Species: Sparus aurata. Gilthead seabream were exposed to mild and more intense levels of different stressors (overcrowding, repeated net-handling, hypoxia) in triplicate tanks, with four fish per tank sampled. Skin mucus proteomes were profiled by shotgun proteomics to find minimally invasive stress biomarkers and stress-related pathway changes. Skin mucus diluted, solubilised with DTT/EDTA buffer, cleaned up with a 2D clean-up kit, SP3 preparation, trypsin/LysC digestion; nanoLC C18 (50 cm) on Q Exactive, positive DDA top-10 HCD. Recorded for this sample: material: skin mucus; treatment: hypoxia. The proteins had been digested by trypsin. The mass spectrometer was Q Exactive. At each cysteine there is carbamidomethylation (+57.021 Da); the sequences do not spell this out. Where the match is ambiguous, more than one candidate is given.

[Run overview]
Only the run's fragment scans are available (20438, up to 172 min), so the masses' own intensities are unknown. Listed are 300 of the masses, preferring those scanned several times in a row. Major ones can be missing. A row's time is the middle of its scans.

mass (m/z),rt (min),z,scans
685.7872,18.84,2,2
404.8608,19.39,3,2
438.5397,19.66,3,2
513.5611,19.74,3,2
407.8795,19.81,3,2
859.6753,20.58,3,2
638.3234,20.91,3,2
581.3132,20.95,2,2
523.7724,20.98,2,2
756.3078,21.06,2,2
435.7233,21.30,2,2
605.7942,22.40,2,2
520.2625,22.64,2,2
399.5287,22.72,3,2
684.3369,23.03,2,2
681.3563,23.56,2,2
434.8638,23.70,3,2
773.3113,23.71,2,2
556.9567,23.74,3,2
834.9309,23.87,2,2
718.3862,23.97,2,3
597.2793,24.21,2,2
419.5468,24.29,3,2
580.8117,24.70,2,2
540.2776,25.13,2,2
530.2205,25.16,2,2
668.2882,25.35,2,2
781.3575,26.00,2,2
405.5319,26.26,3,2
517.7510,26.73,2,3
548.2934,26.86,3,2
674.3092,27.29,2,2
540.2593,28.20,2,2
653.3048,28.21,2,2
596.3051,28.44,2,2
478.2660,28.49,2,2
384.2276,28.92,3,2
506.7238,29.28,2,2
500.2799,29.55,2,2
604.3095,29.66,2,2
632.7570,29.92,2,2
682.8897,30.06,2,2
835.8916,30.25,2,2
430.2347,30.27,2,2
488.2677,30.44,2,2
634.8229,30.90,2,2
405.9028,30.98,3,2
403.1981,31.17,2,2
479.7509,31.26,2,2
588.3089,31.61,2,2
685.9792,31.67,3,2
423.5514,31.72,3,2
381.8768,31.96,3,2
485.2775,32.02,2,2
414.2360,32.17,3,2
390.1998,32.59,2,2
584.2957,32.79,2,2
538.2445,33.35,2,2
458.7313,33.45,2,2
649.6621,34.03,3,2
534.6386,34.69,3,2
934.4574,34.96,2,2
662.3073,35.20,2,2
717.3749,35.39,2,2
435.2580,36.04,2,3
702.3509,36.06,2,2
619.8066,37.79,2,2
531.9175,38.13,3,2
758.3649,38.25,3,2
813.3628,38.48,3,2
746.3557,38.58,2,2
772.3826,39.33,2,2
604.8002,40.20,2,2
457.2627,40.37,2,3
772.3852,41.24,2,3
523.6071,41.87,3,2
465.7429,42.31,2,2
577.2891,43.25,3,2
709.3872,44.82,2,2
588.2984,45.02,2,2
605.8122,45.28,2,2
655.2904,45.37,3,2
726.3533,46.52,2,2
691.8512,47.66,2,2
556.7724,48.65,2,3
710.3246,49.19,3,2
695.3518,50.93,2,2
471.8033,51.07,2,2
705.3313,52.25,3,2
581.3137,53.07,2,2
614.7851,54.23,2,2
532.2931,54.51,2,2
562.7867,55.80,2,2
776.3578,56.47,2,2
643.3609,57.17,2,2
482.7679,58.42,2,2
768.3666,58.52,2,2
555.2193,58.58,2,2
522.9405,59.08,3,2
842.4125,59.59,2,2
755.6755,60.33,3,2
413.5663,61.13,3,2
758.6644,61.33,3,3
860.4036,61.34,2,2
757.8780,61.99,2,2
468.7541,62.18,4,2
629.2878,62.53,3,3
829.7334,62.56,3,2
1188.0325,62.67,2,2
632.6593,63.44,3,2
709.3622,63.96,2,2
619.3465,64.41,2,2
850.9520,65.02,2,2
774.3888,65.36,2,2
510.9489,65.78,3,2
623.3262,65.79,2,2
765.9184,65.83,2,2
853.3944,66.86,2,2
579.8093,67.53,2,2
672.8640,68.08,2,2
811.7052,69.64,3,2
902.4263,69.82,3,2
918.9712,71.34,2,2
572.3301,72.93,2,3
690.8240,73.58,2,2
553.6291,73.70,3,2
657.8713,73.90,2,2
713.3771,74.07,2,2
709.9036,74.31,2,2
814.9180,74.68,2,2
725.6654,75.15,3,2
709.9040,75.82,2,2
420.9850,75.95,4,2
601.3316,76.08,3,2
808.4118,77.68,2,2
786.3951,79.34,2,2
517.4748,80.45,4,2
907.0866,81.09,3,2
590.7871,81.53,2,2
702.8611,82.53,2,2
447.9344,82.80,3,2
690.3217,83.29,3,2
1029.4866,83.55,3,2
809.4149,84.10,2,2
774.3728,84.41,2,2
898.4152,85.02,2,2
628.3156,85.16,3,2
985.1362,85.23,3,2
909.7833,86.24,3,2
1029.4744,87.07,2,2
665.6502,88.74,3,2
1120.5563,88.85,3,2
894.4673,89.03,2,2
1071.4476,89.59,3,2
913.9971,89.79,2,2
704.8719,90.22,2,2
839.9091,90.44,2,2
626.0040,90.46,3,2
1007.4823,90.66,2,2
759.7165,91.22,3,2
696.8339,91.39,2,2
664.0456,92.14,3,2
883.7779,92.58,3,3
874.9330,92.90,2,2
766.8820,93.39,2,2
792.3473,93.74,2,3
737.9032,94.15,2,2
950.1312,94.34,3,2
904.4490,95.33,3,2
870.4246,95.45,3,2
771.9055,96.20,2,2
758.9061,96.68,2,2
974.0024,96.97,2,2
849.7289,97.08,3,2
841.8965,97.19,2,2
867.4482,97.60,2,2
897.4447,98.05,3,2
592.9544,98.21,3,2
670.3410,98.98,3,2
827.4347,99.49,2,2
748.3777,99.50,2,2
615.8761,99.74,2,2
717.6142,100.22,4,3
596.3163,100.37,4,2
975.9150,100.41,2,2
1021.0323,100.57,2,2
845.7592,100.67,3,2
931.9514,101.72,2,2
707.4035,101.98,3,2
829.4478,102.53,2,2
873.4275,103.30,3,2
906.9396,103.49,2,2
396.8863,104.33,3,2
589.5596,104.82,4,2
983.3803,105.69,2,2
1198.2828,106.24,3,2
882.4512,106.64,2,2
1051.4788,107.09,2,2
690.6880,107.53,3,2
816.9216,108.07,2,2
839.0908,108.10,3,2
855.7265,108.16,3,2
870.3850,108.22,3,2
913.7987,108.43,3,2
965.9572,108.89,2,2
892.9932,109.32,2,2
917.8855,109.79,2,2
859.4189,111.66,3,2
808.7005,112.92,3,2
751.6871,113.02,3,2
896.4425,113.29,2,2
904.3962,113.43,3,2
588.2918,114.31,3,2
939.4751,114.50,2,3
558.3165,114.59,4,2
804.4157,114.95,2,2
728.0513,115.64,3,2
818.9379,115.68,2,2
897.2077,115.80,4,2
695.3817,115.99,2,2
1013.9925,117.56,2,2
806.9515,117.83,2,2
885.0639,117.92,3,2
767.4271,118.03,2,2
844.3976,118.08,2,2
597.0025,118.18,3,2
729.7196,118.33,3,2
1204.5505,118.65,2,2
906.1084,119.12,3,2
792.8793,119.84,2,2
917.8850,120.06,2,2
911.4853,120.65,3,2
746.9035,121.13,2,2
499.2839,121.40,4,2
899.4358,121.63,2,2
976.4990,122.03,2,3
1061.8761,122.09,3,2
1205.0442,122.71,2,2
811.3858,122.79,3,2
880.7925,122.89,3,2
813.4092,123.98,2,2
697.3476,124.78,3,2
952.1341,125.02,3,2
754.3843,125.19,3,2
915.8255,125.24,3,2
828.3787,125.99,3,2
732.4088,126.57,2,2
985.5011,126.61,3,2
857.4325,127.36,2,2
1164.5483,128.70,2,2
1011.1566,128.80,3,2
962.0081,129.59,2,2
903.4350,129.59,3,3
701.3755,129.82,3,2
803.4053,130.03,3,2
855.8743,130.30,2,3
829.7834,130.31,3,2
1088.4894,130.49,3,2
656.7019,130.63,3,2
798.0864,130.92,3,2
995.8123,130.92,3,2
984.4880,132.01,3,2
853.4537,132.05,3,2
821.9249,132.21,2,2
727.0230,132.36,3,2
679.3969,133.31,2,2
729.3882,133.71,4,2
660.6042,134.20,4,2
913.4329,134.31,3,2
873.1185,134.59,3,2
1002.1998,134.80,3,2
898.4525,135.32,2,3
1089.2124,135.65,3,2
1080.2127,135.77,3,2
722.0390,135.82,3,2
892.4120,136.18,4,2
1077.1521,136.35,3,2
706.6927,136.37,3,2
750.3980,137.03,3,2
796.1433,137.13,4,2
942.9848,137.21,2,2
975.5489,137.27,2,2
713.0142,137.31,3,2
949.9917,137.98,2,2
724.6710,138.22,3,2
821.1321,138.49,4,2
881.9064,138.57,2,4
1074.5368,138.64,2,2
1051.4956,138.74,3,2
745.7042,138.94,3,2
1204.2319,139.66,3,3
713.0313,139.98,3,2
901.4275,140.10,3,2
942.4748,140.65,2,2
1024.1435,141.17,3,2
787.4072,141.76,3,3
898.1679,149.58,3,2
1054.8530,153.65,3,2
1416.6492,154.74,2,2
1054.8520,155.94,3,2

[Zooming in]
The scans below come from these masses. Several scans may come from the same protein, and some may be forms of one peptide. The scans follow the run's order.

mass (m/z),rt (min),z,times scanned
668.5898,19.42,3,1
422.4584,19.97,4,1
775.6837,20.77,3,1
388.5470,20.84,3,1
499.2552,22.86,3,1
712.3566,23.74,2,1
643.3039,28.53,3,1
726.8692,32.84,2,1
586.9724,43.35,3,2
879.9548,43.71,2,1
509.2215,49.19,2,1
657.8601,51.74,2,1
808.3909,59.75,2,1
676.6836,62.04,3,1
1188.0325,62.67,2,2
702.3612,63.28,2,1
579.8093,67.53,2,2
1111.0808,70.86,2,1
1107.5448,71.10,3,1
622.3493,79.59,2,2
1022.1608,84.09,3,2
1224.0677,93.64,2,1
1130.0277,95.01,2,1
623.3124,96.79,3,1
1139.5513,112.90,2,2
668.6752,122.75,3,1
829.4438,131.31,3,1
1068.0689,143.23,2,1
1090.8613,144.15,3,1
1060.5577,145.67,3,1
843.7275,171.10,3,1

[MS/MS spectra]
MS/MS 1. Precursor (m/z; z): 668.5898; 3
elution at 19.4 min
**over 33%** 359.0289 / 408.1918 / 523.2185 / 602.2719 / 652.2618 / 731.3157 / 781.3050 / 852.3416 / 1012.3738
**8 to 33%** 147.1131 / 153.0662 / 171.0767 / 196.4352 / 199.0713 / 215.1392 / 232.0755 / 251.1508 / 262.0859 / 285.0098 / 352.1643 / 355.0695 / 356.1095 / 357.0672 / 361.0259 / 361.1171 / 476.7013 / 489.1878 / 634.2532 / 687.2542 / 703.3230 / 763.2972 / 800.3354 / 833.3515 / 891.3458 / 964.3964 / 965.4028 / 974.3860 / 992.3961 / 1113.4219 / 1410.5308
Peaks accounted for: 147.1131 is y1 +K; 408.1918 is y3 +CT; 523.2185 is y4 +D; 652.2618 is y5 +E; 781.3050 is y6 +E; 852.3416 is y7 +A; 1012.3738 is y8 +C; 1113.4219 is y9 +T; 602.2719 is b5; 731.3157 is b6 +E; 891.3458 is b7 +C; 992.3961 is b8 +T; 634.2532 is y5-H2O; 763.2972 is y6-H2O; 974.3860 is b8-H2O; 703.3230 is a6; 964.3964 is a8; 232.0755 is int CA; 262.0859 is int CT; 361.1171 is int CAE; 489.1878 is int CRGD; 965.4028 is a8 M+1
First choice: LCRGDECTCAEEDCTK
Estimated probability: 0.99
Close rivals: n/a

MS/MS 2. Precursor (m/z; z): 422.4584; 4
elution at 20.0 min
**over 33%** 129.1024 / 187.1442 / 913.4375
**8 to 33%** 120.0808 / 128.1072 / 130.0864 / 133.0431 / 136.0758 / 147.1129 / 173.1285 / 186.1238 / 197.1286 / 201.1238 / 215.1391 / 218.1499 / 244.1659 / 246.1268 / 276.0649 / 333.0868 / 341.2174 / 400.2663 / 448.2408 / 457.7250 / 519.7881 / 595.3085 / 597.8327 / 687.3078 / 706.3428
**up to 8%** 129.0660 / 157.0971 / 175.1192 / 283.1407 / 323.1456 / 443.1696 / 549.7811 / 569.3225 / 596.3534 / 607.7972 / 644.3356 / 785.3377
Peaks accounted for: 147.1129 is y1 +K; 244.1659 is y2 +P; 400.2663 is y3 +R; 644.3356 is y5 +ED; 913.4375 is y8 +PGD; 549.7811 is y10++ +GK; 687.3078 is y12++ +CD; 201.1238 is b2 +VT; 129.1024 is y1-H2O; 130.0864 is y1-NH3; 173.1285 is a2; 333.0868 is int CDG; 133.0431 is imm. C(cam)
First choice: VTICDGKPGDEDRPK
Estimated probability: 0.99
Close rivals: n/a

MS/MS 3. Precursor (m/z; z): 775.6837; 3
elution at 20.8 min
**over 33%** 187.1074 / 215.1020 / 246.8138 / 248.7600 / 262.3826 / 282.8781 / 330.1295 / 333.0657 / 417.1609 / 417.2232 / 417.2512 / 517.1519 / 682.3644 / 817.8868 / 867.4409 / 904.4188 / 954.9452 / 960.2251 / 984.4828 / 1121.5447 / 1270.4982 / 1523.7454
Peaks accounted for: 682.3644 is y6; 984.4828 is y10; 1121.5447 is y11 +H; 904.4188 is y18++; 954.9452 is y19++ +T; 215.1020 is b2 +VD; 330.1295 is b3 +D; 417.1609 is b4 +S; 187.1074 is a2
First choice: VDDSTSSDNSPVHSGASPQPGQR
Estimated probability: 0.90
Close rivals: n/a

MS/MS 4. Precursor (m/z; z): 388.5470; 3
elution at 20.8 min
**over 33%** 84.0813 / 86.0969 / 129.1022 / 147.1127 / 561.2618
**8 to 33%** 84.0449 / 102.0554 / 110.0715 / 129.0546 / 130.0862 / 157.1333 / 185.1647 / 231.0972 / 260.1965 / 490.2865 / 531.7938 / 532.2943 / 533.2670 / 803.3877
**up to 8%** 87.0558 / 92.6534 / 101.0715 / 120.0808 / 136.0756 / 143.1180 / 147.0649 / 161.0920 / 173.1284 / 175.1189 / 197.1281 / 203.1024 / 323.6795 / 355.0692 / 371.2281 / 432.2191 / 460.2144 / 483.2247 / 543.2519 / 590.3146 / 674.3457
Peaks accounted for: 147.1127 is y1 +K; 260.1965 is y2 +I; 490.2865 is y4 +TE; 531.7938 is y9++; 432.2191 is b4; 561.2618 is b5 +E; 674.3457 is b6 +I; 129.1022 is y1-H2O; 130.0862 is y1-NH3; 371.2281 is y3-H2O; 543.2519 is b5-H2O; 161.0920 is a2; 533.2670 is a5; 203.1024 is int TE-CO; 231.0972 is int TE; 460.2144 is int SRSE; 84.0449 is imm. E-H2O; 84.0813 is imm. K-NH3; 86.0969 is imm. L/I; 102.0554 is imm. E; 532.2943 is y9++ M+1
First choice: TSRSEITEIK
Estimated probability: 0.99
Close rivals: n/a

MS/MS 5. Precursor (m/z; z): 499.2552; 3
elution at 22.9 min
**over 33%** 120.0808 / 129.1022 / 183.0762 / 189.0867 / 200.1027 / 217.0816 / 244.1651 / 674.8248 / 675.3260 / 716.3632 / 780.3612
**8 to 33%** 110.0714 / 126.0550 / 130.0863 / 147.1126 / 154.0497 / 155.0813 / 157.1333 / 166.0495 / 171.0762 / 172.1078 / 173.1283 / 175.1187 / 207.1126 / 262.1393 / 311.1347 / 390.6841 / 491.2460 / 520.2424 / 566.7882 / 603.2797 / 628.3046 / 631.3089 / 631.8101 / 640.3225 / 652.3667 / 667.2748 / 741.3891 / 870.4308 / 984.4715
Peaks accounted for: 147.1126 is y1 +K; 262.1393 is y2 +D; 491.2460 is y4 +TQ; 628.3046 is y5 +H; 741.3891 is y6 +L; 870.4308 is y7 +E; 984.4715 is y8 +N; 200.1027 is b2 +AQ; 675.3260 is b12++; 129.1022 is y1-H2O; 130.0863 is y1-NH3; 640.3225 is y11-NH3++; 183.0762 is b2-NH3; 311.1347 is b3-NH3; 172.1078 is a2; 110.0714 is imm. H
First choice: AQQALNELHTQDK
Estimated probability: 0.99
Close rivals: n/a

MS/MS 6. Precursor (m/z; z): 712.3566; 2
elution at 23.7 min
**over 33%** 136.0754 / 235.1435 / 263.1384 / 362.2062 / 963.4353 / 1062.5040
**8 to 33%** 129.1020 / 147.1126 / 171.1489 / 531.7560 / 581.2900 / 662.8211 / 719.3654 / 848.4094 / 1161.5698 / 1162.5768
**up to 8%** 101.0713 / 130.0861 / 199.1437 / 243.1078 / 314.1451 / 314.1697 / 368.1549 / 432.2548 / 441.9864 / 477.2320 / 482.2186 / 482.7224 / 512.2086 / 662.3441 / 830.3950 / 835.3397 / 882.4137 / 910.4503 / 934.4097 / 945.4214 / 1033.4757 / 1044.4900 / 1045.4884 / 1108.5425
Peaks accounted for: 147.1126 is y1 +K; 432.2548 is y3 +RE; 662.3441 is y5 +TE; 719.3654 is y6 +G; 848.4094 is y7 +E; 963.4353 is y8 +D; 482.2186 is y8++; 1062.5040 is y9 +V; 531.7560 is y9++; 1161.5698 is y10 +V; 581.2900 is y10++; 662.8211 is y11++ +Y; 263.1384 is b2 +VY; 362.2062 is b3 +V; 129.1020 is y1-H2O; 130.0861 is y1-NH3; 830.3950 is y7-H2O; 945.4214 is y8-H2O; 1044.4900 is y9-H2O; 235.1435 is a2; 171.1489 is int VV-CO; 199.1437 is int VV; 314.1697 is int VVD; 477.2320 is int YVVD; 136.0754 is imm. Y; 1045.4884 is y9-H2O M+1; 1162.5768 is y10 M+1
First choice: VYVVDEGTEREK
Estimated probability: 0.99
Close rivals: n/a

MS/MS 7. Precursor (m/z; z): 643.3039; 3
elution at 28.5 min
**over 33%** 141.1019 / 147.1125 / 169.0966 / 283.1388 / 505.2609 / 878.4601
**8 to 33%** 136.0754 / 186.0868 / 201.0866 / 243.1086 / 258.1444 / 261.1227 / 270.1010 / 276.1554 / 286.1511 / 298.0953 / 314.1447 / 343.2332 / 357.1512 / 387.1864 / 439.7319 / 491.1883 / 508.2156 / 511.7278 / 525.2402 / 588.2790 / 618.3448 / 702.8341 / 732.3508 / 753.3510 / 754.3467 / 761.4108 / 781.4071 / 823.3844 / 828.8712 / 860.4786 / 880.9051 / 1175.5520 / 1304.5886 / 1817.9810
Peaks accounted for: 147.1125 is y1 +K; 276.1554 is y2 +E; 505.2609 is y4 +TQ; 618.3448 is y5 +L; 781.4071 is y6 +Y; 878.4601 is y7 +P; 439.7319 is y7++; 1175.5520 is y9 +CH; 588.2790 is y9++; 1304.5886 is y10 +E; 823.3844 is y13++ +NQV; 169.0966 is b2 +PA; 283.1388 is b3 +N; 525.2402 is b5 +NQ; 753.3510 is b7 +VE; 258.1444 is y2-H2O; 387.1864 is y3-NH3; 508.2156 is b5-NH3; 141.1019 is a2; 186.0868 is int AN; 243.1086 is int NQ; 261.1227 is int PY; 270.1010 is int CH-CO; 298.0953 is int CH; 357.1512 is int NNQ; 732.3508 is int PYLTQE; 136.0754 is imm. Y
First choice: PANNQVECHPYLTQEK
Estimated probability: 0.99
Close rivals: n/a

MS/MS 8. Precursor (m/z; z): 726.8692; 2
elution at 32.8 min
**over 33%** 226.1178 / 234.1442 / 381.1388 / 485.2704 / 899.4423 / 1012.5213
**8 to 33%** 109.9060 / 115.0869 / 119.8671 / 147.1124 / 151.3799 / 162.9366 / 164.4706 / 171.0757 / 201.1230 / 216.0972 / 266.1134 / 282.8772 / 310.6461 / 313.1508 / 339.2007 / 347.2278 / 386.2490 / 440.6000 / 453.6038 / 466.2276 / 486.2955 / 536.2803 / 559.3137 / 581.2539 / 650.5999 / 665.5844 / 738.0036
Peaks accounted for: 147.1124 is y1 +K; 234.1442 is y2 +S; 485.2704 is y5 +PGP; 899.4423 is y9; 1012.5213 is y10 +L; 216.0972 is b2 +QS; 313.1508 is b3 +P; 536.2803 is b5-H2O; 339.2007 is int PQL
First choice: QSPQLPETSPGPSK
Estimated probability: 0.99
Close rivals: n/a

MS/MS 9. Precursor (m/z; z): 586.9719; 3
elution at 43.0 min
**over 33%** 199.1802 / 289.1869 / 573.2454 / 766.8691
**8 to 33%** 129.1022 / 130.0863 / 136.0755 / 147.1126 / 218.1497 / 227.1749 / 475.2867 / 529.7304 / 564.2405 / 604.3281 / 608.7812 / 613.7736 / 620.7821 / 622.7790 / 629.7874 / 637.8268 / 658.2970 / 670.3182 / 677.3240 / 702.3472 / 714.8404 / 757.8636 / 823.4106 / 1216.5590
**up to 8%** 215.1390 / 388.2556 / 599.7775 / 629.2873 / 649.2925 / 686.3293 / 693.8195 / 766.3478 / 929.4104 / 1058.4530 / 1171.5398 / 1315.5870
Peaks accounted for: 147.1126 is y1 +K; 218.1497 is y2 +A; 289.1869 is y3 +A; 388.2556 is y4 +V; 475.2867 is y5 +S; 604.3281 is y6 +E; 637.8268 is y11++; 702.3472 is y12++ +E; 766.8691 is y13++ +E; 823.4106 is y14++ +I; 227.1749 is b2 +II; 686.3293 is b11++; 129.1022 is y1-H2O; 130.0863 is y1-NH3; 757.8636 is y13-H2O++; 677.3240 is b11-H2O++; 199.1802 is a2; 136.0755 is imm. Y
First choice: IIEEVRDHYESVAAK
Estimated probability: 0.99
Close rivals: n/a

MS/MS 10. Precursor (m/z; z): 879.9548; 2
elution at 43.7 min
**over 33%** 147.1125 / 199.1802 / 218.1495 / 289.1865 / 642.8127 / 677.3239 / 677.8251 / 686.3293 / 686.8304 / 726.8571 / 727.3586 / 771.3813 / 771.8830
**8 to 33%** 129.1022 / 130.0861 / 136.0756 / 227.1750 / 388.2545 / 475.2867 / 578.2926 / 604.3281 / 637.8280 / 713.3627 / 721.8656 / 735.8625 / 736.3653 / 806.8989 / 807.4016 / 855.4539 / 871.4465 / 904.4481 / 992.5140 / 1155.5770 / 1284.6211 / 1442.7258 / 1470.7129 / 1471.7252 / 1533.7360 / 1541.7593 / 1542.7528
Same neutral mass as scan 9, in a different charge state. The peaks in common include that scan's b11++, y1, y2, y3, y4, y5, y6 and y11++.
Peaks accounted for: 147.1125 is y1 +K; 218.1495 is y2 +A; 289.1865 is y3 +A; 388.2545 is y4 +V; 475.2867 is y5 +S; 604.3281 is y6 +E; 904.4481 is y8 +HY; 637.8280 is y11++ +VRD; 227.1750 is b2 +II; 855.4539 is b7; 992.5140 is b8 +H; 1155.5770 is b9 +Y; 578.2926 is b9++; 1284.6211 is b10 +E; 642.8127 is b10++; 686.3293 is b11++ +S; 1470.7129 is b12 +V; 735.8625 is b12++; 1541.7593 is b13 +A; 771.3813 is b13++; 806.8989 is b14++ +A; 129.1022 is y1-H2O; 130.0861 is y1-NH3; 677.3239 is b11-H2O++; 726.8571 is b12-H2O++; 199.1802 is a2; 1442.7258 is a12; 871.4465 is p-NH3++; 136.0756 is imm. Y; 677.8251 is b11-H2O++ M+1; 686.8304 is b11++ M+1; 727.3586 is b12-H2O++ M+1; 736.3653 is b12++ M+1; 771.8830 is b13++ M+1; 807.4016 is b14++ M+1; 1471.7252 is b12 M+1; 1542.7528 is b13 M+1
First choice: IIEEVRDHYESVAAK
Estimated probability: 0.99
Close rivals: n/a

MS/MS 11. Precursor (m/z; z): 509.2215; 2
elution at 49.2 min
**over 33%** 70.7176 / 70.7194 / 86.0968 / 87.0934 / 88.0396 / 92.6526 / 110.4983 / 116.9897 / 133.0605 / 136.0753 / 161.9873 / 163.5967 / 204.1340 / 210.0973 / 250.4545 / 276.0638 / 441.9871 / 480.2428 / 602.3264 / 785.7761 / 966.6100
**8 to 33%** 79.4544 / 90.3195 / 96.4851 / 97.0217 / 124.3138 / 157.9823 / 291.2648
Peaks accounted for: 204.1340 is y2 +GK; 480.2428 is y4 +FE; 276.0638 is b2 +DC; 88.0396 is a1; 136.0753 is imm. Y
First choice: DCYVFEGK
Estimated probability: 0.90
Close rivals: n/a

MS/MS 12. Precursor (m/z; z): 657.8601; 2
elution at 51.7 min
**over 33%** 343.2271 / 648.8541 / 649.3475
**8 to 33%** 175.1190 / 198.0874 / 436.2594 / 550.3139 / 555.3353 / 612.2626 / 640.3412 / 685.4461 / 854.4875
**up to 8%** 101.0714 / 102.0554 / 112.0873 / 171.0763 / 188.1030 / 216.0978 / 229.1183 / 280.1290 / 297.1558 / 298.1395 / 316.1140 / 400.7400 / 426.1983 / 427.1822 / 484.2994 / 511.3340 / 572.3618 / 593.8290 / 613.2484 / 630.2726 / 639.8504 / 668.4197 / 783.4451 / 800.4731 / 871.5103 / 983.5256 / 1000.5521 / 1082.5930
Peaks accounted for: 175.1190 is y1 +R; 572.3618 is y5; 685.4461 is y6 +I; 343.2271 is y6++; 800.4731 is y7 +D; 400.7400 is y7++; 871.5103 is y8 +A; 436.2594 is y8++; 1000.5521 is y9 +E; 550.3139 is y10++ +V; 593.8290 is y11++ +S; 216.0978 is b2 +QS; 630.2726 is b6; 484.2994 is y4-NH3; 555.3353 is y5-NH3; 668.4197 is y6-NH3; 783.4451 is y7-NH3; 854.4875 is y8-NH3; 983.5256 is y9-NH3; 1082.5930 is y10-NH3; 198.0874 is b2-H2O; 297.1558 is b3-H2O; 298.1395 is b3-NH3; 426.1983 is b4-H2O; 427.1822 is b4-NH3; 612.2626 is b6-H2O; 613.2484 is b6-NH3; 101.0714 is a1; 188.1030 is a2; 648.8541 is p-H2O++; 649.3475 is p-NH3++; 229.1183 is int VE; 316.1140 is int EAD; 102.0554 is imm. E; 112.0873 is imm. R-NH3
First choice: QSVEADIAGLRR
Estimated probability: 0.99
Close rivals: n/a

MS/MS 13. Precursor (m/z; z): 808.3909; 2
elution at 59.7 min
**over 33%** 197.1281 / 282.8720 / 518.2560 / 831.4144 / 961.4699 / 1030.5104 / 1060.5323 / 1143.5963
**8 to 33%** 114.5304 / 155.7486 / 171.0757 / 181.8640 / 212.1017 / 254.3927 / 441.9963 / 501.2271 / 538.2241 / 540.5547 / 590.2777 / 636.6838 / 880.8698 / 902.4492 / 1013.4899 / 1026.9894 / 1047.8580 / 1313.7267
Peaks accounted for: no ion series assigned
First choice: unknown

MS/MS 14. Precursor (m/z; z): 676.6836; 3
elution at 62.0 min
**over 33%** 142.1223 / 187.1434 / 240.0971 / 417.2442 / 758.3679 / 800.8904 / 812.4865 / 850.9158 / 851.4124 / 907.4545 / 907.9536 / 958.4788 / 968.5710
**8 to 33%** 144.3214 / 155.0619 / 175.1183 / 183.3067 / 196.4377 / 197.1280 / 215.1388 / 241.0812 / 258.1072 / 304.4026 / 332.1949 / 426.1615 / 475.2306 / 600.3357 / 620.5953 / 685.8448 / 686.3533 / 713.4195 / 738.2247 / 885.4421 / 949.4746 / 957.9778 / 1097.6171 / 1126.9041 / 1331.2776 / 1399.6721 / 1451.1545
Peaks accounted for: 175.1183 is y1 +R; 417.2442 is y3 +IE; 758.3679 is y6 +PED; 850.9158 is y14++; 907.4545 is y15++ +I; 957.9778 is y16++ +T; 215.1388 is b2 +IT; 949.4746 is y16-NH3++; 197.1280 is b2-H2O; 187.1434 is a2; 851.4124 is y14++ M+1
First choice: ITITNDQNRLTPEDIER
Estimated probability: 0.90
Close rivals: n/a

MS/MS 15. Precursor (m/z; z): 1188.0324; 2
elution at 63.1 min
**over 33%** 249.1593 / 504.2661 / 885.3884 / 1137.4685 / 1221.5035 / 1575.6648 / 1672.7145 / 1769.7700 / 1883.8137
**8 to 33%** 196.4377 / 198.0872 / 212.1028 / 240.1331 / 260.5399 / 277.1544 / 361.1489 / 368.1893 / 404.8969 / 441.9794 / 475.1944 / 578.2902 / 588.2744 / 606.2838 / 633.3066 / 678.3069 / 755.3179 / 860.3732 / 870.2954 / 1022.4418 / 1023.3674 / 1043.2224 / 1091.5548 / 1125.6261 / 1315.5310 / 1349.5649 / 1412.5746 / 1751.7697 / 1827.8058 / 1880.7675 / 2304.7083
Peaks accounted for: 504.2661 is y4; 633.3066 is y5 +E; 1221.5035 is y10; 1349.5649 is y12 +GA; 1575.6648 is y14 +PE; 1672.7145 is y15 +P; 1769.7700 is y16 +P; 885.3884 is y16++; 1883.8137 is y18 +GG; 277.1544 is b2 +LY; 606.2838 is b7; 1751.7697 is y16-H2O; 588.2744 is b7-H2O; 249.1593 is a2; 578.2902 is a7; 212.1028 is int GGP
First choice: LYGSAGGPPPEGAESEQDEKDEL
Estimated probability: 0.90
Close rivals: n/a

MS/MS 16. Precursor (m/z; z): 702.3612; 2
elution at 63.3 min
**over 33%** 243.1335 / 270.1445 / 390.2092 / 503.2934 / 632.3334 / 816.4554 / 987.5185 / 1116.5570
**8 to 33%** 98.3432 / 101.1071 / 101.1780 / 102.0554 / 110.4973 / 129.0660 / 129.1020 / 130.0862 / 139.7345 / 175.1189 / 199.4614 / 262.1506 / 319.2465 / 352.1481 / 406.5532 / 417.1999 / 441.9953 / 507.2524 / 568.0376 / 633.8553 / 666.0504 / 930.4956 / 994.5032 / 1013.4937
Peaks accounted for: 175.1189 is y1 +R; 262.1506 is y2 +S; 390.2092 is y3 +Q; 503.2934 is y4 +I; 632.3334 is y5 +E; 816.4554 is y7 +LA; 930.4956 is y8 +N; 987.5185 is y9 +G; 1116.5570 is y10 +E; 417.1999 is b4; 270.1445 is b3-H2O; 243.1335 is int LE; 102.0554 is imm. E
First choice: SSLEGNLAEIQSR
Estimated probability: 0.99
Close rivals: n/a

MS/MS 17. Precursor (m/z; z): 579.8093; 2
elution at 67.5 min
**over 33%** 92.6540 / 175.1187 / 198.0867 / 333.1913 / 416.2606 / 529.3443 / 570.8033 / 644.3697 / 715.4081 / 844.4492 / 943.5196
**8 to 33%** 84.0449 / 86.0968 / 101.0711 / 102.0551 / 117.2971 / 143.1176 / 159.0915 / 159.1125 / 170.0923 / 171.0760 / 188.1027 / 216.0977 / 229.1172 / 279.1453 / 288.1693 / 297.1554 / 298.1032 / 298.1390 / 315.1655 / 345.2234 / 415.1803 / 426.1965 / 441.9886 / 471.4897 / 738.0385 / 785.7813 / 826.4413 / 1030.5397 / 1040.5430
Compared with scan 12, this peptide measures about 156.10 Da lighter. Recurring here: scan 12's b2 and y1. Moved by the same mass: scan 12's y5 to 416.2606 (y4 here), y6 to 529.3443 (y5 here), y7 to 644.3697 (y6 here), y8 to 715.4081 (y7 here), y9 to 844.4492 (y8 here).
Peaks accounted for: 175.1187 is y1 +R; 345.2234 is y3 +GL; 416.2606 is y4 +A; 529.3443 is y5 +I; 644.3697 is y6 +D; 715.4081 is y7 +A; 844.4492 is y8 +E; 943.5196 is y9 +V; 216.0977 is b2 +QS; 315.1655 is b3 +V; 826.4413 is y8-H2O; 198.0867 is b2-H2O; 297.1554 is b3-H2O; 298.1390 is b3-NH3; 426.1965 is b4-H2O; 101.0711 is a1; 188.1027 is a2; 570.8033 is p-H2O++; 229.1172 is int VE; 415.1803 is int VEAD; 84.0449 is imm. E-H2O; 86.0968 is imm. L/I; 102.0551 is imm. E
First choice: QSVEADIAGLR
Estimated probability: 0.99
Close rivals: n/a

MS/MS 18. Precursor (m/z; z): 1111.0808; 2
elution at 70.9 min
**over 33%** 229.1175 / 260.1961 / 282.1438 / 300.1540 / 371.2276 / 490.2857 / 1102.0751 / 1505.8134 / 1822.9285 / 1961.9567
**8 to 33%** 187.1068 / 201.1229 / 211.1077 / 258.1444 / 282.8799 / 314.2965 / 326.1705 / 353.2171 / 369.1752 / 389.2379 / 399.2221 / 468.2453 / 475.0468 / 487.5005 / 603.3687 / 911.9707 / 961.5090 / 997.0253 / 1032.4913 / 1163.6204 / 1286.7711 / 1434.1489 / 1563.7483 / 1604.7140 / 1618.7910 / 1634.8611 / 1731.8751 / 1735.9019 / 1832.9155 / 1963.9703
Against scan 4, this peptide measures about 1057.53 Da heavier. Recurring here: scan 4's y2 and y4. Shifted by that mass: scan 4's b5 to 1618.7910 (b15 here), b6 to 1731.8751 (b16 here).
Peaks accounted for: 260.1961 is y2 +IK; 389.2379 is y3 +E; 490.2857 is y4 +T; 603.3687 is y5 +I; 1163.6204 is y10; 1505.8134 is y13 +TLQ; 1634.8611 is y14 +E; 1735.9019 is y15 +T; 1822.9285 is y16 +S; 911.9707 is y16++; 961.5090 is y17++ +V; 997.0253 is y18++ +A; 229.1175 is b2 +EV; 300.1540 is b3 +A; 399.2221 is b4 +V; 1618.7910 is b15; 1731.8751 is b16 +I; 1832.9155 is b17 +T; 1961.9567 is b18 +E; 371.2276 is y3-H2O; 211.1077 is b2-H2O; 282.1438 is b3-H2O; 468.2453 is b5-H2O; 201.1229 is a2; 1102.0751 is p-H2O++; 187.1068 is int VS; 258.1444 is int AVS
First choice: EVAVSTETLQTSRSEITEIK
Estimated probability: 0.99
Close rivals: n/a

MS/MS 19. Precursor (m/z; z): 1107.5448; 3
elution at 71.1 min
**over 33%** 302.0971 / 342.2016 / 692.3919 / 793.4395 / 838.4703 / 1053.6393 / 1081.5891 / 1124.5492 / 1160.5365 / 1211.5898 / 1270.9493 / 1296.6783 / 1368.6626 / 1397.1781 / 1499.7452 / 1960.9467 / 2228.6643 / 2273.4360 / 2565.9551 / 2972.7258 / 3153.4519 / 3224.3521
Peaks accounted for: 692.3919 is y6; 793.4395 is y7 +T; 1499.7452 is y15; 1960.9467 is y20; 1124.5492 is y23++ +SSL; 1211.5898 is y25++ +SS; 1368.6626 is y29++; 1397.1781 is y30++ +G; 342.2016 is b3 +LLD; 1160.5365 is b13; 302.0971 is int DGE
First choice: LLDGEGGGSISSSSLSSSSLSSSSASTVTSTTKQK
Estimated probability: 0.90
Close rivals: n/a

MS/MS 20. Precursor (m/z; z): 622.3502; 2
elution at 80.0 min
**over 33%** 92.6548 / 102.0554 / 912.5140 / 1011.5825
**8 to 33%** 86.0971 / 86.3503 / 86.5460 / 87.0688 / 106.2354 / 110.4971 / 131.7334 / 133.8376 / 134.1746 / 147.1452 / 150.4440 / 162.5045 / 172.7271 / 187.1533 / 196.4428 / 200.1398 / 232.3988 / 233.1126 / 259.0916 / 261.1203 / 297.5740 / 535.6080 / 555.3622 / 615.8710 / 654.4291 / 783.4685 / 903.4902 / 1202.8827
Peaks accounted for: 233.1126 is y2 +VD; 555.3622 is b5; 654.4291 is b6 +V; 783.4685 is b7 +E; 912.5140 is b8 +E; 1011.5825 is b9 +V; 102.0554 is imm. E
First choice: RVVTVVEEVVD
Estimated probability: 0.99
Close rivals: n/a

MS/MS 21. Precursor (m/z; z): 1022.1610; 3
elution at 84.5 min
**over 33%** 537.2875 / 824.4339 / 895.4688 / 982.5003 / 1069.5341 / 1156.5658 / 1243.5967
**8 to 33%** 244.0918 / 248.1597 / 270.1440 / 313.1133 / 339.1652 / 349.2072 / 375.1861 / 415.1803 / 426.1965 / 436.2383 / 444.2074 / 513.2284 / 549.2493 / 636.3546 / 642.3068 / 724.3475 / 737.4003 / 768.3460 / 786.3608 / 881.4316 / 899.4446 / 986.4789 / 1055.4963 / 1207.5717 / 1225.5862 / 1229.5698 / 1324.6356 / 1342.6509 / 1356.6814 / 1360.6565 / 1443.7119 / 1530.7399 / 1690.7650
Compared with scan 19, this peptide measures about 256.15 Da lighter. Shifted by that mass: scan 19's y6 to 436.2383 (y4 here), y7 to 537.2875 (y5 here), y15 to 1243.5967 (y13 here).
Peaks accounted for: 248.1597 is y2 +TK; 349.2072 is y3 +T; 436.2383 is y4 +S; 537.2875 is y5 +T; 636.3546 is y6 +V; 737.4003 is y7 +T; 824.4339 is y8 +S; 895.4688 is y9 +A; 982.5003 is y10 +S; 1069.5341 is y11 +S; 1156.5658 is y12 +S; 1243.5967 is y13 +S; 1356.6814 is y14 +L; 1443.7119 is y15 +S; 1530.7399 is y16 +S; 642.3068 is b7; 786.3608 is b9 +GS; 899.4446 is b10 +I; 986.4789 is b11 +S; 1360.6565 is b15; 1225.5862 is y13-H2O; 768.3460 is b9-H2O; 881.4316 is b10-H2O; 1055.4963 is b12-H2O; 1229.5698 is b14-H2O; 1342.6509 is b15-H2O; 1690.7650 is b19-H2O; 244.0918 is int GEG; 375.1861 is int SISS; 415.1803 is int LDGE
First choice: LLDGEGGGSISSSSLSSSSLSSSSASTVTSTTK
Estimated probability: 0.99
Close rivals: n/a

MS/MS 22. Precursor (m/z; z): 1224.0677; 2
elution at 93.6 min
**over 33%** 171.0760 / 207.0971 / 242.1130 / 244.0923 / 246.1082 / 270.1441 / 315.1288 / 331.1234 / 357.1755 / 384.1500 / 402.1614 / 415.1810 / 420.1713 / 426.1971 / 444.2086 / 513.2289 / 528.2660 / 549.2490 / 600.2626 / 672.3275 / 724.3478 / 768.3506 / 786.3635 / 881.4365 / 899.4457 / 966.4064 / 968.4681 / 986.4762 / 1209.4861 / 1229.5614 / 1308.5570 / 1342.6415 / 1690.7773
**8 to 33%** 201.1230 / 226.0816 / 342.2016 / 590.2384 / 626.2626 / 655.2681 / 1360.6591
Relative to scan 21, the neutral mass is about 617.34 Da lighter. Shared peaks include scan 21's b9, b10, b11 and b15. Shifted by that mass: that scan's y8 to 207.0971 (y2 here), y13 to 626.2626 (y7 here).
Peaks accounted for: 207.0971 is y2 +ST; 626.2626 is y7; 342.2016 is b3 +LLD; 528.2660 is b5 +GE; 786.3635 is b9; 899.4457 is b10 +I; 986.4762 is b11 +S; 1360.6591 is b15; 768.3506 is b9-H2O; 881.4365 is b10-H2O; 968.4681 is b11-H2O; 1229.5614 is b14-H2O; 1342.6415 is b15-H2O; 1690.7773 is b19-H2O; 226.0816 is int GEG-H2O; 244.0923 is int GEG; 246.1082 is int SSA; 415.1810 is int LDGE
First choice: LLDGEGGGSISSSSLSSSSLSSSSAST
Estimated probability: 0.90
Close rivals: n/a

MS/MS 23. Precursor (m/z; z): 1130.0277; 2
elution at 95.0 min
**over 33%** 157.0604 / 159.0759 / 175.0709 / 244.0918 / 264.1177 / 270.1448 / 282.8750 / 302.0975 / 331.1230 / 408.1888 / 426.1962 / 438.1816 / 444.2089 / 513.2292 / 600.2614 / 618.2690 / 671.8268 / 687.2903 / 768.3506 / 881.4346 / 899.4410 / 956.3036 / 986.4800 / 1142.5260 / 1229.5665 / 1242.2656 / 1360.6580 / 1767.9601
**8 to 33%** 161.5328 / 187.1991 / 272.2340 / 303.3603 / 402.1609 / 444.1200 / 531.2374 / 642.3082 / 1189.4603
Compared with scan 22, this peptide measures about 188.08 Da lighter. Recurring here: that scan's b10, b11 and b15. Shifted by that mass: that scan's y7 to 438.1816 (y5 here).
Peaks accounted for: 264.1177 is y3 +SSA; 438.1816 is y5 +SS; 642.3082 is b7; 899.4410 is b10 +GSI; 986.4800 is b11 +S; 1360.6580 is b15; 159.0759 is y2-H2O; 768.3506 is b9-H2O; 881.4346 is b10-H2O; 1142.5260 is b13-H2O; 1229.5665 is b14-H2O; 244.0918 is int GEG; 302.0975 is int DGE
First choice: LLDGEGGGSISSSSLSSSSLSSSSA
Estimated probability: 0.90
Close rivals: n/a

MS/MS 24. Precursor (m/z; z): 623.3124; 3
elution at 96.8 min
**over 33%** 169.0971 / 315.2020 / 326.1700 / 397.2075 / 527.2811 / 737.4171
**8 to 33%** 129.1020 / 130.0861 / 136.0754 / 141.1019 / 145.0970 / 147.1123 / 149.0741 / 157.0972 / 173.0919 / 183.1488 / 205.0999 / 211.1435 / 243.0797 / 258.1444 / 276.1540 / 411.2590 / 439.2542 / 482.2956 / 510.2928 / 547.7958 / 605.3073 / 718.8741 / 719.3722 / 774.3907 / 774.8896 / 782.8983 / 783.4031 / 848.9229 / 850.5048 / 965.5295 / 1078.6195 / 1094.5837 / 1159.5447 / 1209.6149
Peaks accounted for: 147.1123 is y1 +K; 276.1540 is y2 +E; 1094.5837 is y9; 547.7958 is y9++; 1209.6149 is y10 +N(+0.98); 605.3073 is y10++; 718.8741 is y12++ +NL; 782.8983 is y13++ +Q; 173.0919 is b2 +AT; 129.1020 is y1-H2O; 130.0861 is y1-NH3; 258.1444 is y2-H2O; 774.3907 is y13-NH3++; 145.0970 is a2; 136.0754 is imm. Y; 719.3722 is y12++ M+1; 774.8896 is y13-NH3++ M+1
First choice: ATMQNLN(+0.98)DRLASYLEK
Estimated probability: 0.90
Close rivals: n/a

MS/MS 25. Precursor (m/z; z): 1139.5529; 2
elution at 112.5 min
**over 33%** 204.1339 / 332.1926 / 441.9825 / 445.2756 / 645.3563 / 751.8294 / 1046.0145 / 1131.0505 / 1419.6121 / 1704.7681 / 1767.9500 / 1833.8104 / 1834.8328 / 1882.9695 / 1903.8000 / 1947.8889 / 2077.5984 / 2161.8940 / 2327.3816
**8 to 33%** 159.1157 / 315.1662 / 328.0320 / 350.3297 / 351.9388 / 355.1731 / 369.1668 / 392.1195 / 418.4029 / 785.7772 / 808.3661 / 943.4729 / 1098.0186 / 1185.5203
Peaks accounted for: 204.1339 is y2 +GK; 332.1926 is y3 +Q; 445.2756 is y4 +L; 645.3563 is y6 +AE; 1185.5203 is b11; 1419.6121 is b13 +YA; 1704.7681 is b16 +TIA; 1833.8104 is b17 +E; 315.1662 is y3-NH3; 751.8294 is b14-H2O++; 808.3661 is b15-H2O++; 1131.0505 is p-NH3++
First choice: TSPSSRDYSGFYATIAELQGK
Estimated probability: 0.90
Close rivals: n/a

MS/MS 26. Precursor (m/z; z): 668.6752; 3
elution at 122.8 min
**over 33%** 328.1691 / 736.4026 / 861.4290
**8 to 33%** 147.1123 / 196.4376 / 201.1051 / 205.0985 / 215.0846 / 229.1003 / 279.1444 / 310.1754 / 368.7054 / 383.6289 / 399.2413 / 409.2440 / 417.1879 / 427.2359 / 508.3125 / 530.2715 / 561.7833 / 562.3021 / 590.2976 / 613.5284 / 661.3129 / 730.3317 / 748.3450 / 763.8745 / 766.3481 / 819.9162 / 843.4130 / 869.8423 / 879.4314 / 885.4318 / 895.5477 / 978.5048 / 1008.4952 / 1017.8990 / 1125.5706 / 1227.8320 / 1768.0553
Peaks accounted for: 147.1123 is y1 +K; 310.1754 is y2 +Y; 409.2440 is y3 +V; 508.3125 is y4 +V; 736.4026 is y6 +PM; 368.7054 is y6++; 978.5048 is y9 +GGQ; 1125.5706 is y10 +F; 766.3481 is b7; 879.4314 is b8 +L; 417.1879 is b4-H2O; 530.2715 is b5-H2O; 661.3129 is b6-H2O; 748.3450 is b7-H2O; 861.4290 is b8-H2O; 1008.4952 is b9-H2O; 201.1051 is int PM-CO; 205.0985 is int FG; 229.1003 is int PM; 328.1691 is int PMV; 427.2359 is int PMVV; 590.2976 is int PMVVY
First choice: EPAHLMSLFGGQPMVVYK
Estimated probability: 0.90
Close rivals: n/a

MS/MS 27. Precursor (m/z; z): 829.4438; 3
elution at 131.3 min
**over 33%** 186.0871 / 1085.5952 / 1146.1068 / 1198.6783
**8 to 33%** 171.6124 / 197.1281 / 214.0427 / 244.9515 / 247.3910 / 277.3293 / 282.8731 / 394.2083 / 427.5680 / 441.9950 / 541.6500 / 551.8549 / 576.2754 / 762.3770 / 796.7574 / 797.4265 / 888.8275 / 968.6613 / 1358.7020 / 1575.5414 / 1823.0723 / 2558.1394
Peaks accounted for: 186.0871 is b2 +NA; 1085.5952 is b11
First choice: NAASLKVVTNSTQSTGVSQPLLDR
Estimated probability: 0.40
Close rivals: other - 0.60

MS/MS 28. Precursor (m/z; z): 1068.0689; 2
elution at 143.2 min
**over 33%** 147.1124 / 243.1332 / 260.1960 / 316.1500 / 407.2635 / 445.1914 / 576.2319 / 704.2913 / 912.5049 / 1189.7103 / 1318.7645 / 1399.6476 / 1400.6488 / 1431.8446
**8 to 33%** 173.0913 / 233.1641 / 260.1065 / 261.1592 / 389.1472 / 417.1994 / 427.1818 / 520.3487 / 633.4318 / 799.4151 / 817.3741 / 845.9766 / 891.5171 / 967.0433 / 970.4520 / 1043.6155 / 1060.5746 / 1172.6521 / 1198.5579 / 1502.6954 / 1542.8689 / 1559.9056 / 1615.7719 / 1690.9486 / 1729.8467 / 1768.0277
Peaks accounted for: 147.1124 is y1 +K; 260.1960 is y2 +L; 407.2635 is y3 +F; 520.3487 is y4 +I; 633.4318 is y5 +L; 891.5171 is y7 +EE; 1189.7103 is y10 +GLK; 1318.7645 is y11 +E; 1431.8446 is y12 +I; 1559.9056 is y13 +Q; 1690.9486 is y14 +M; 845.9766 is y14++; 967.0433 is y16++ +LE; 316.1500 is b3 +SDL; 445.1914 is b4 +E; 576.2319 is b5 +M; 704.2913 is b6 +Q; 817.3741 is b7 +I; 1502.6954 is b13; 1615.7719 is b14 +L; 1542.8689 is y13-NH3; 427.1818 is b4-H2O; 417.1994 is a4; 233.1641 is int IF-CO; 243.1332 is int LE; 260.1065 is int MQ; 261.1592 is int IF; 389.1472 is int EMQ
First choice: SDLEMQIEGLKEELIFLK
Estimated probability: 0.99
Close rivals: n/a

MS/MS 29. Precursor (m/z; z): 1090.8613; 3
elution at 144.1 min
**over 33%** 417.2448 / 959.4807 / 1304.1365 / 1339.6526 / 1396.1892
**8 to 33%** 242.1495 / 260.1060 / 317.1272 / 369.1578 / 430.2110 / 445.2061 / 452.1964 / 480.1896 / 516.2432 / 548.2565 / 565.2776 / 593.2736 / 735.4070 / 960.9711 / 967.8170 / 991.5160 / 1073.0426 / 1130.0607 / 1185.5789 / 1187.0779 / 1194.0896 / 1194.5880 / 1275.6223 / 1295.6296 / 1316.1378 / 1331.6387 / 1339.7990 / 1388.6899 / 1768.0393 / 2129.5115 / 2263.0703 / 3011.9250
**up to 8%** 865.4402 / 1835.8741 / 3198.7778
Peaks accounted for: 417.2448 is y3 +LER; 735.4070 is y12++; 865.4402 is y14++ +ME; 959.4807 is y16++ +GM; 1073.0426 is y18++ +QV; 1130.0607 is y19++ +N; 1194.0896 is y20++ +Q; 1275.6223 is y21++ +Y; 1304.1365 is y22++ +G; 1339.6526 is y23++ +A; 1396.1892 is y24++ +L; 480.1896 is b4; 593.2736 is b5 +L; 1185.5789 is y20-NH3++; 1295.6296 is y22-NH3++; 452.1964 is a4; 565.2776 is a5; 242.1495 is int QL; 260.1060 is int MQ; 317.1272 is int GMQ; 430.2110 is int GMQL; 1194.5880 is y20++ M+1
First choice: YGMQLAGYQNQVGMMEEQLVQLRADLER
Estimated probability: 0.90
Close rivals: n/a

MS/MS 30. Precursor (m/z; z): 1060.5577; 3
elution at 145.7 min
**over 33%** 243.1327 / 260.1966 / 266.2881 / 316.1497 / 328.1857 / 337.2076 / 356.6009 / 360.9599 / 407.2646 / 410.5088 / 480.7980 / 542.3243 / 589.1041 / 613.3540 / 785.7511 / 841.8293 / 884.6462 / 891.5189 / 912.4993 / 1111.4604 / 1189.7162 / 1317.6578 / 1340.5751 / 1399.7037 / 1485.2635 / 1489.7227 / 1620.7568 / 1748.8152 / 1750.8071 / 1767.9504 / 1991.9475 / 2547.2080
Against scan 28, the neutral mass is about 1044.53 Da heavier. Shared peaks include scan 28's y2, y3, y7 and y10. Moved by the same mass: that scan's b4 to 1489.7227 (b13 here), b5 to 1620.7568 (b14 here), b6 to 1748.8152 (b15 here), b13 to 2547.2080 (b22 here).
Peaks accounted for: 260.1966 is y2 +LK; 407.2646 is y3 +F; 891.5189 is y7; 1189.7162 is y10 +GLK; 328.1857 is b3 +VLD; 1489.7227 is b13; 1620.7568 is b14 +M; 1748.8152 is b15 +Q; 2547.2080 is b22; 316.1497 is int SDL
First choice: VLDELTMSRSDLEMQIEGLKEELIFLK
Estimated probability: 0.90
Close rivals: n/a

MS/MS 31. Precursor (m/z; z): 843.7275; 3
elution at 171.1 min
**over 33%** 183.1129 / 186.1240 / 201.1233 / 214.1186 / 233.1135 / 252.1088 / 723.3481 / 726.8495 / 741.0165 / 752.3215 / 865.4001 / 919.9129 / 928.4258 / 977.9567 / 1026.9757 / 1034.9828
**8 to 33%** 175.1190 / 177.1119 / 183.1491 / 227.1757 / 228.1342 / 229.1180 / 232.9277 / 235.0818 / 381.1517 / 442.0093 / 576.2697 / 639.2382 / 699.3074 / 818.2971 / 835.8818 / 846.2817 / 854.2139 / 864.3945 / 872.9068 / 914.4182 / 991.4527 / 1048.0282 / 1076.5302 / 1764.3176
Peaks accounted for: 233.1135 is y2 +VD; 252.1088 is b2 +NH; 381.1517 is b3 +E; 639.2382 is b5 +EE; 752.3215 is b6 +L; 865.4001 is b7 +L; 726.8495 is b12++; 835.8818 is b14++ +MS; 864.3945 is b15++ +G; 928.4258 is b16++ +Q; 977.9567 is b17++ +V; 1034.9828 is b18++ +N; 235.0818 is b2-NH3; 919.9129 is b16-NH3++; 186.1240 is int VN-CO; 201.1233 is int VE-CO; 214.1186 is int VN; 227.1757 is int LL; 228.1342 is int QV; 229.1180 is int VE
First choice: NHEEELLAMRTQMSGQVNVEVD
Estimated probability: 0.99
Close rivals: n/a

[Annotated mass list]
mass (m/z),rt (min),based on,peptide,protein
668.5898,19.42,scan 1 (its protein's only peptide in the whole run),LCRGDECTCAEEDCTK,Complement C3-like (A0A671YCL8) (rests on one peptide)
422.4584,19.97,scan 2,VTICDGKPGDEDRPK,UBR4
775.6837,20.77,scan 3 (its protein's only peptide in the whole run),VDDSTSSDNSPVHSGASPQPGQR,PPFIBP2 (rests on one peptide)
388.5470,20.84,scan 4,TSRSEITEIK,"Keratin, type I cytoskeletal 13-like (A0A671WEC4) (or a close relative)"
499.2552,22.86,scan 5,AQQALNELHTQDK,UBR4
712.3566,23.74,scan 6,VYVVDEGTEREK,GSN
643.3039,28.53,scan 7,PANNQVECHPYLTQEK,AKR1B1
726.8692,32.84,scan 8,QSPQLPETSPGPSK,ptdss1b
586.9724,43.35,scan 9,IIEEVRDHYESVAAK,"Keratin, type I cytoskeletal 13-like (A0A671WEC4) (or a close relative)"
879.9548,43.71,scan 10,IIEEVRDHYESVAAK,"Keratin, type I cytoskeletal 13-like (A0A671WEC4) (or a close relative)"
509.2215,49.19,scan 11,DCYVFEGK,Cytosolic phospholipase A2 gamma-like (A0A671V3Z8)
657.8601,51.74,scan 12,QSVEADIAGLRR,"Keratin, type I cytoskeletal 13-like (A0A671WEC4) (or a close relative)"
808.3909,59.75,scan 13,unassigned,-
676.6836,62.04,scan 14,ITITNDQNRLTPEDIER,HSPA5
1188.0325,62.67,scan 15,LYGSAGGPPPEGAESEQDEKDEL,HSPA5
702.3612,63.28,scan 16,SSLEGNLAEIQSR,"a variant or close relative of Keratin, type I cytoskeletal 13-like (A0A671WEC4)"
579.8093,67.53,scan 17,QSVEADIAGLR,"Keratin, type I cytoskeletal 13-like (A0A671WEC4) (or a close relative)"
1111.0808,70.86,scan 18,EVAVSTETLQTSRSEITEIK,"Keratin, type I cytoskeletal 13-like (A0A671WEC4) (or a close relative)"
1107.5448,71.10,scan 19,LLDGEGGGSISSSSLSSSSLSSSSASTVTSTTKQK,"Keratin, type I cytoskeletal 13-like (A0A671WEC4) (or a close relative)"
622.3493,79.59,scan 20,RVVTVVEEVVD,"a variant or close relative of Keratin, type I cytoskeletal 13-like (A0A671WEC4)"
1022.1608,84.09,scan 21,LLDGEGGGSISSSSLSSSSLSSSSASTVTSTTK,"Keratin, type I cytoskeletal 13-like (A0A671WEC4) (or a close relative)"
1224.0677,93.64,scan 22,LLDGEGGGSISSSSLSSSSLSSSSAST,"Keratin, type I cytoskeletal 13-like (A0A671WEC4) (or a close relative)"
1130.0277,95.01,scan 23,LLDGEGGGSISSSSLSSSSLSSSSA,"Keratin, type I cytoskeletal 13-like (A0A671WEC4) (or a close relative)"
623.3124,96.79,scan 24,ATMQNLN(+0.98)DRLASYLEK,"Keratin, type I cytoskeletal 13-like (A0A671WEC4) (or a close relative)"
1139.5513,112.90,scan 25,TSPSSRDYSGFYATIAELQGK,"Keratin, type I cytoskeletal 13-like (A0A671WEC4) (or a close relative)"
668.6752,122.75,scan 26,EPAHLMSLFGGQPMVVYK,GSN
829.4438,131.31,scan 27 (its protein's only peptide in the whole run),NAASLKVVTNSTQSTGVSQPLLDR (only a guess),"EPHB3, if the peptide is right (rests on one peptide)"
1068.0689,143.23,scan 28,SDLEMQIEGLKEELIFLK,"Keratin, type I cytoskeletal 13-like (A0A671WEC4) (or a close relative)"
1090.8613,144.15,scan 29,YGMQLAGYQNQVGMMEEQLVQLRADLER,"Keratin, type I cytoskeletal 13-like (A0A671WEC4) (or a close relative)"
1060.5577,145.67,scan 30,VLDELTMSRSDLEMQIEGLKEELIFLK,"Keratin, type I cytoskeletal 13-like (A0A671WEC4) (or a close relative)"
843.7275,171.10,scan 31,NHEEELLAMRTQMSGQVNVEVD,"Keratin, type I cytoskeletal 13-like (A0A671WEC4) (or a close relative)"

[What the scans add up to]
- Scans 2 and 5: 2 peptides of Ubiquitin protein ligase E3 component n-recognin 4 (UBR4, A0A671TLH6). These scans cover residues 1736-1750 and 1804-1816 of its 5093 residues.
- Scans 4, 9, 10, 12, 16, 17, 18, 19, 20, 21, 22, 23, 24, 25, 28, 29, 30 and 31: 17 peptides of Keratin, type I cytoskeletal 13-like (LOC115575999, A0A671WEC4) or of its close relatives.
- Scans 6 and 26: 2 peptides of Gelsolin (GSN, A0A671YZN2). These scans cover residues 247-258 and 520-537 of its 770 residues.
- Scans 14 and 15: 2 peptides of Endoplasmic reticulum chaperone BIP (HSPA5, A0A671V0X6). These scans cover residues 530-546 and 640-662 of its 662 residues.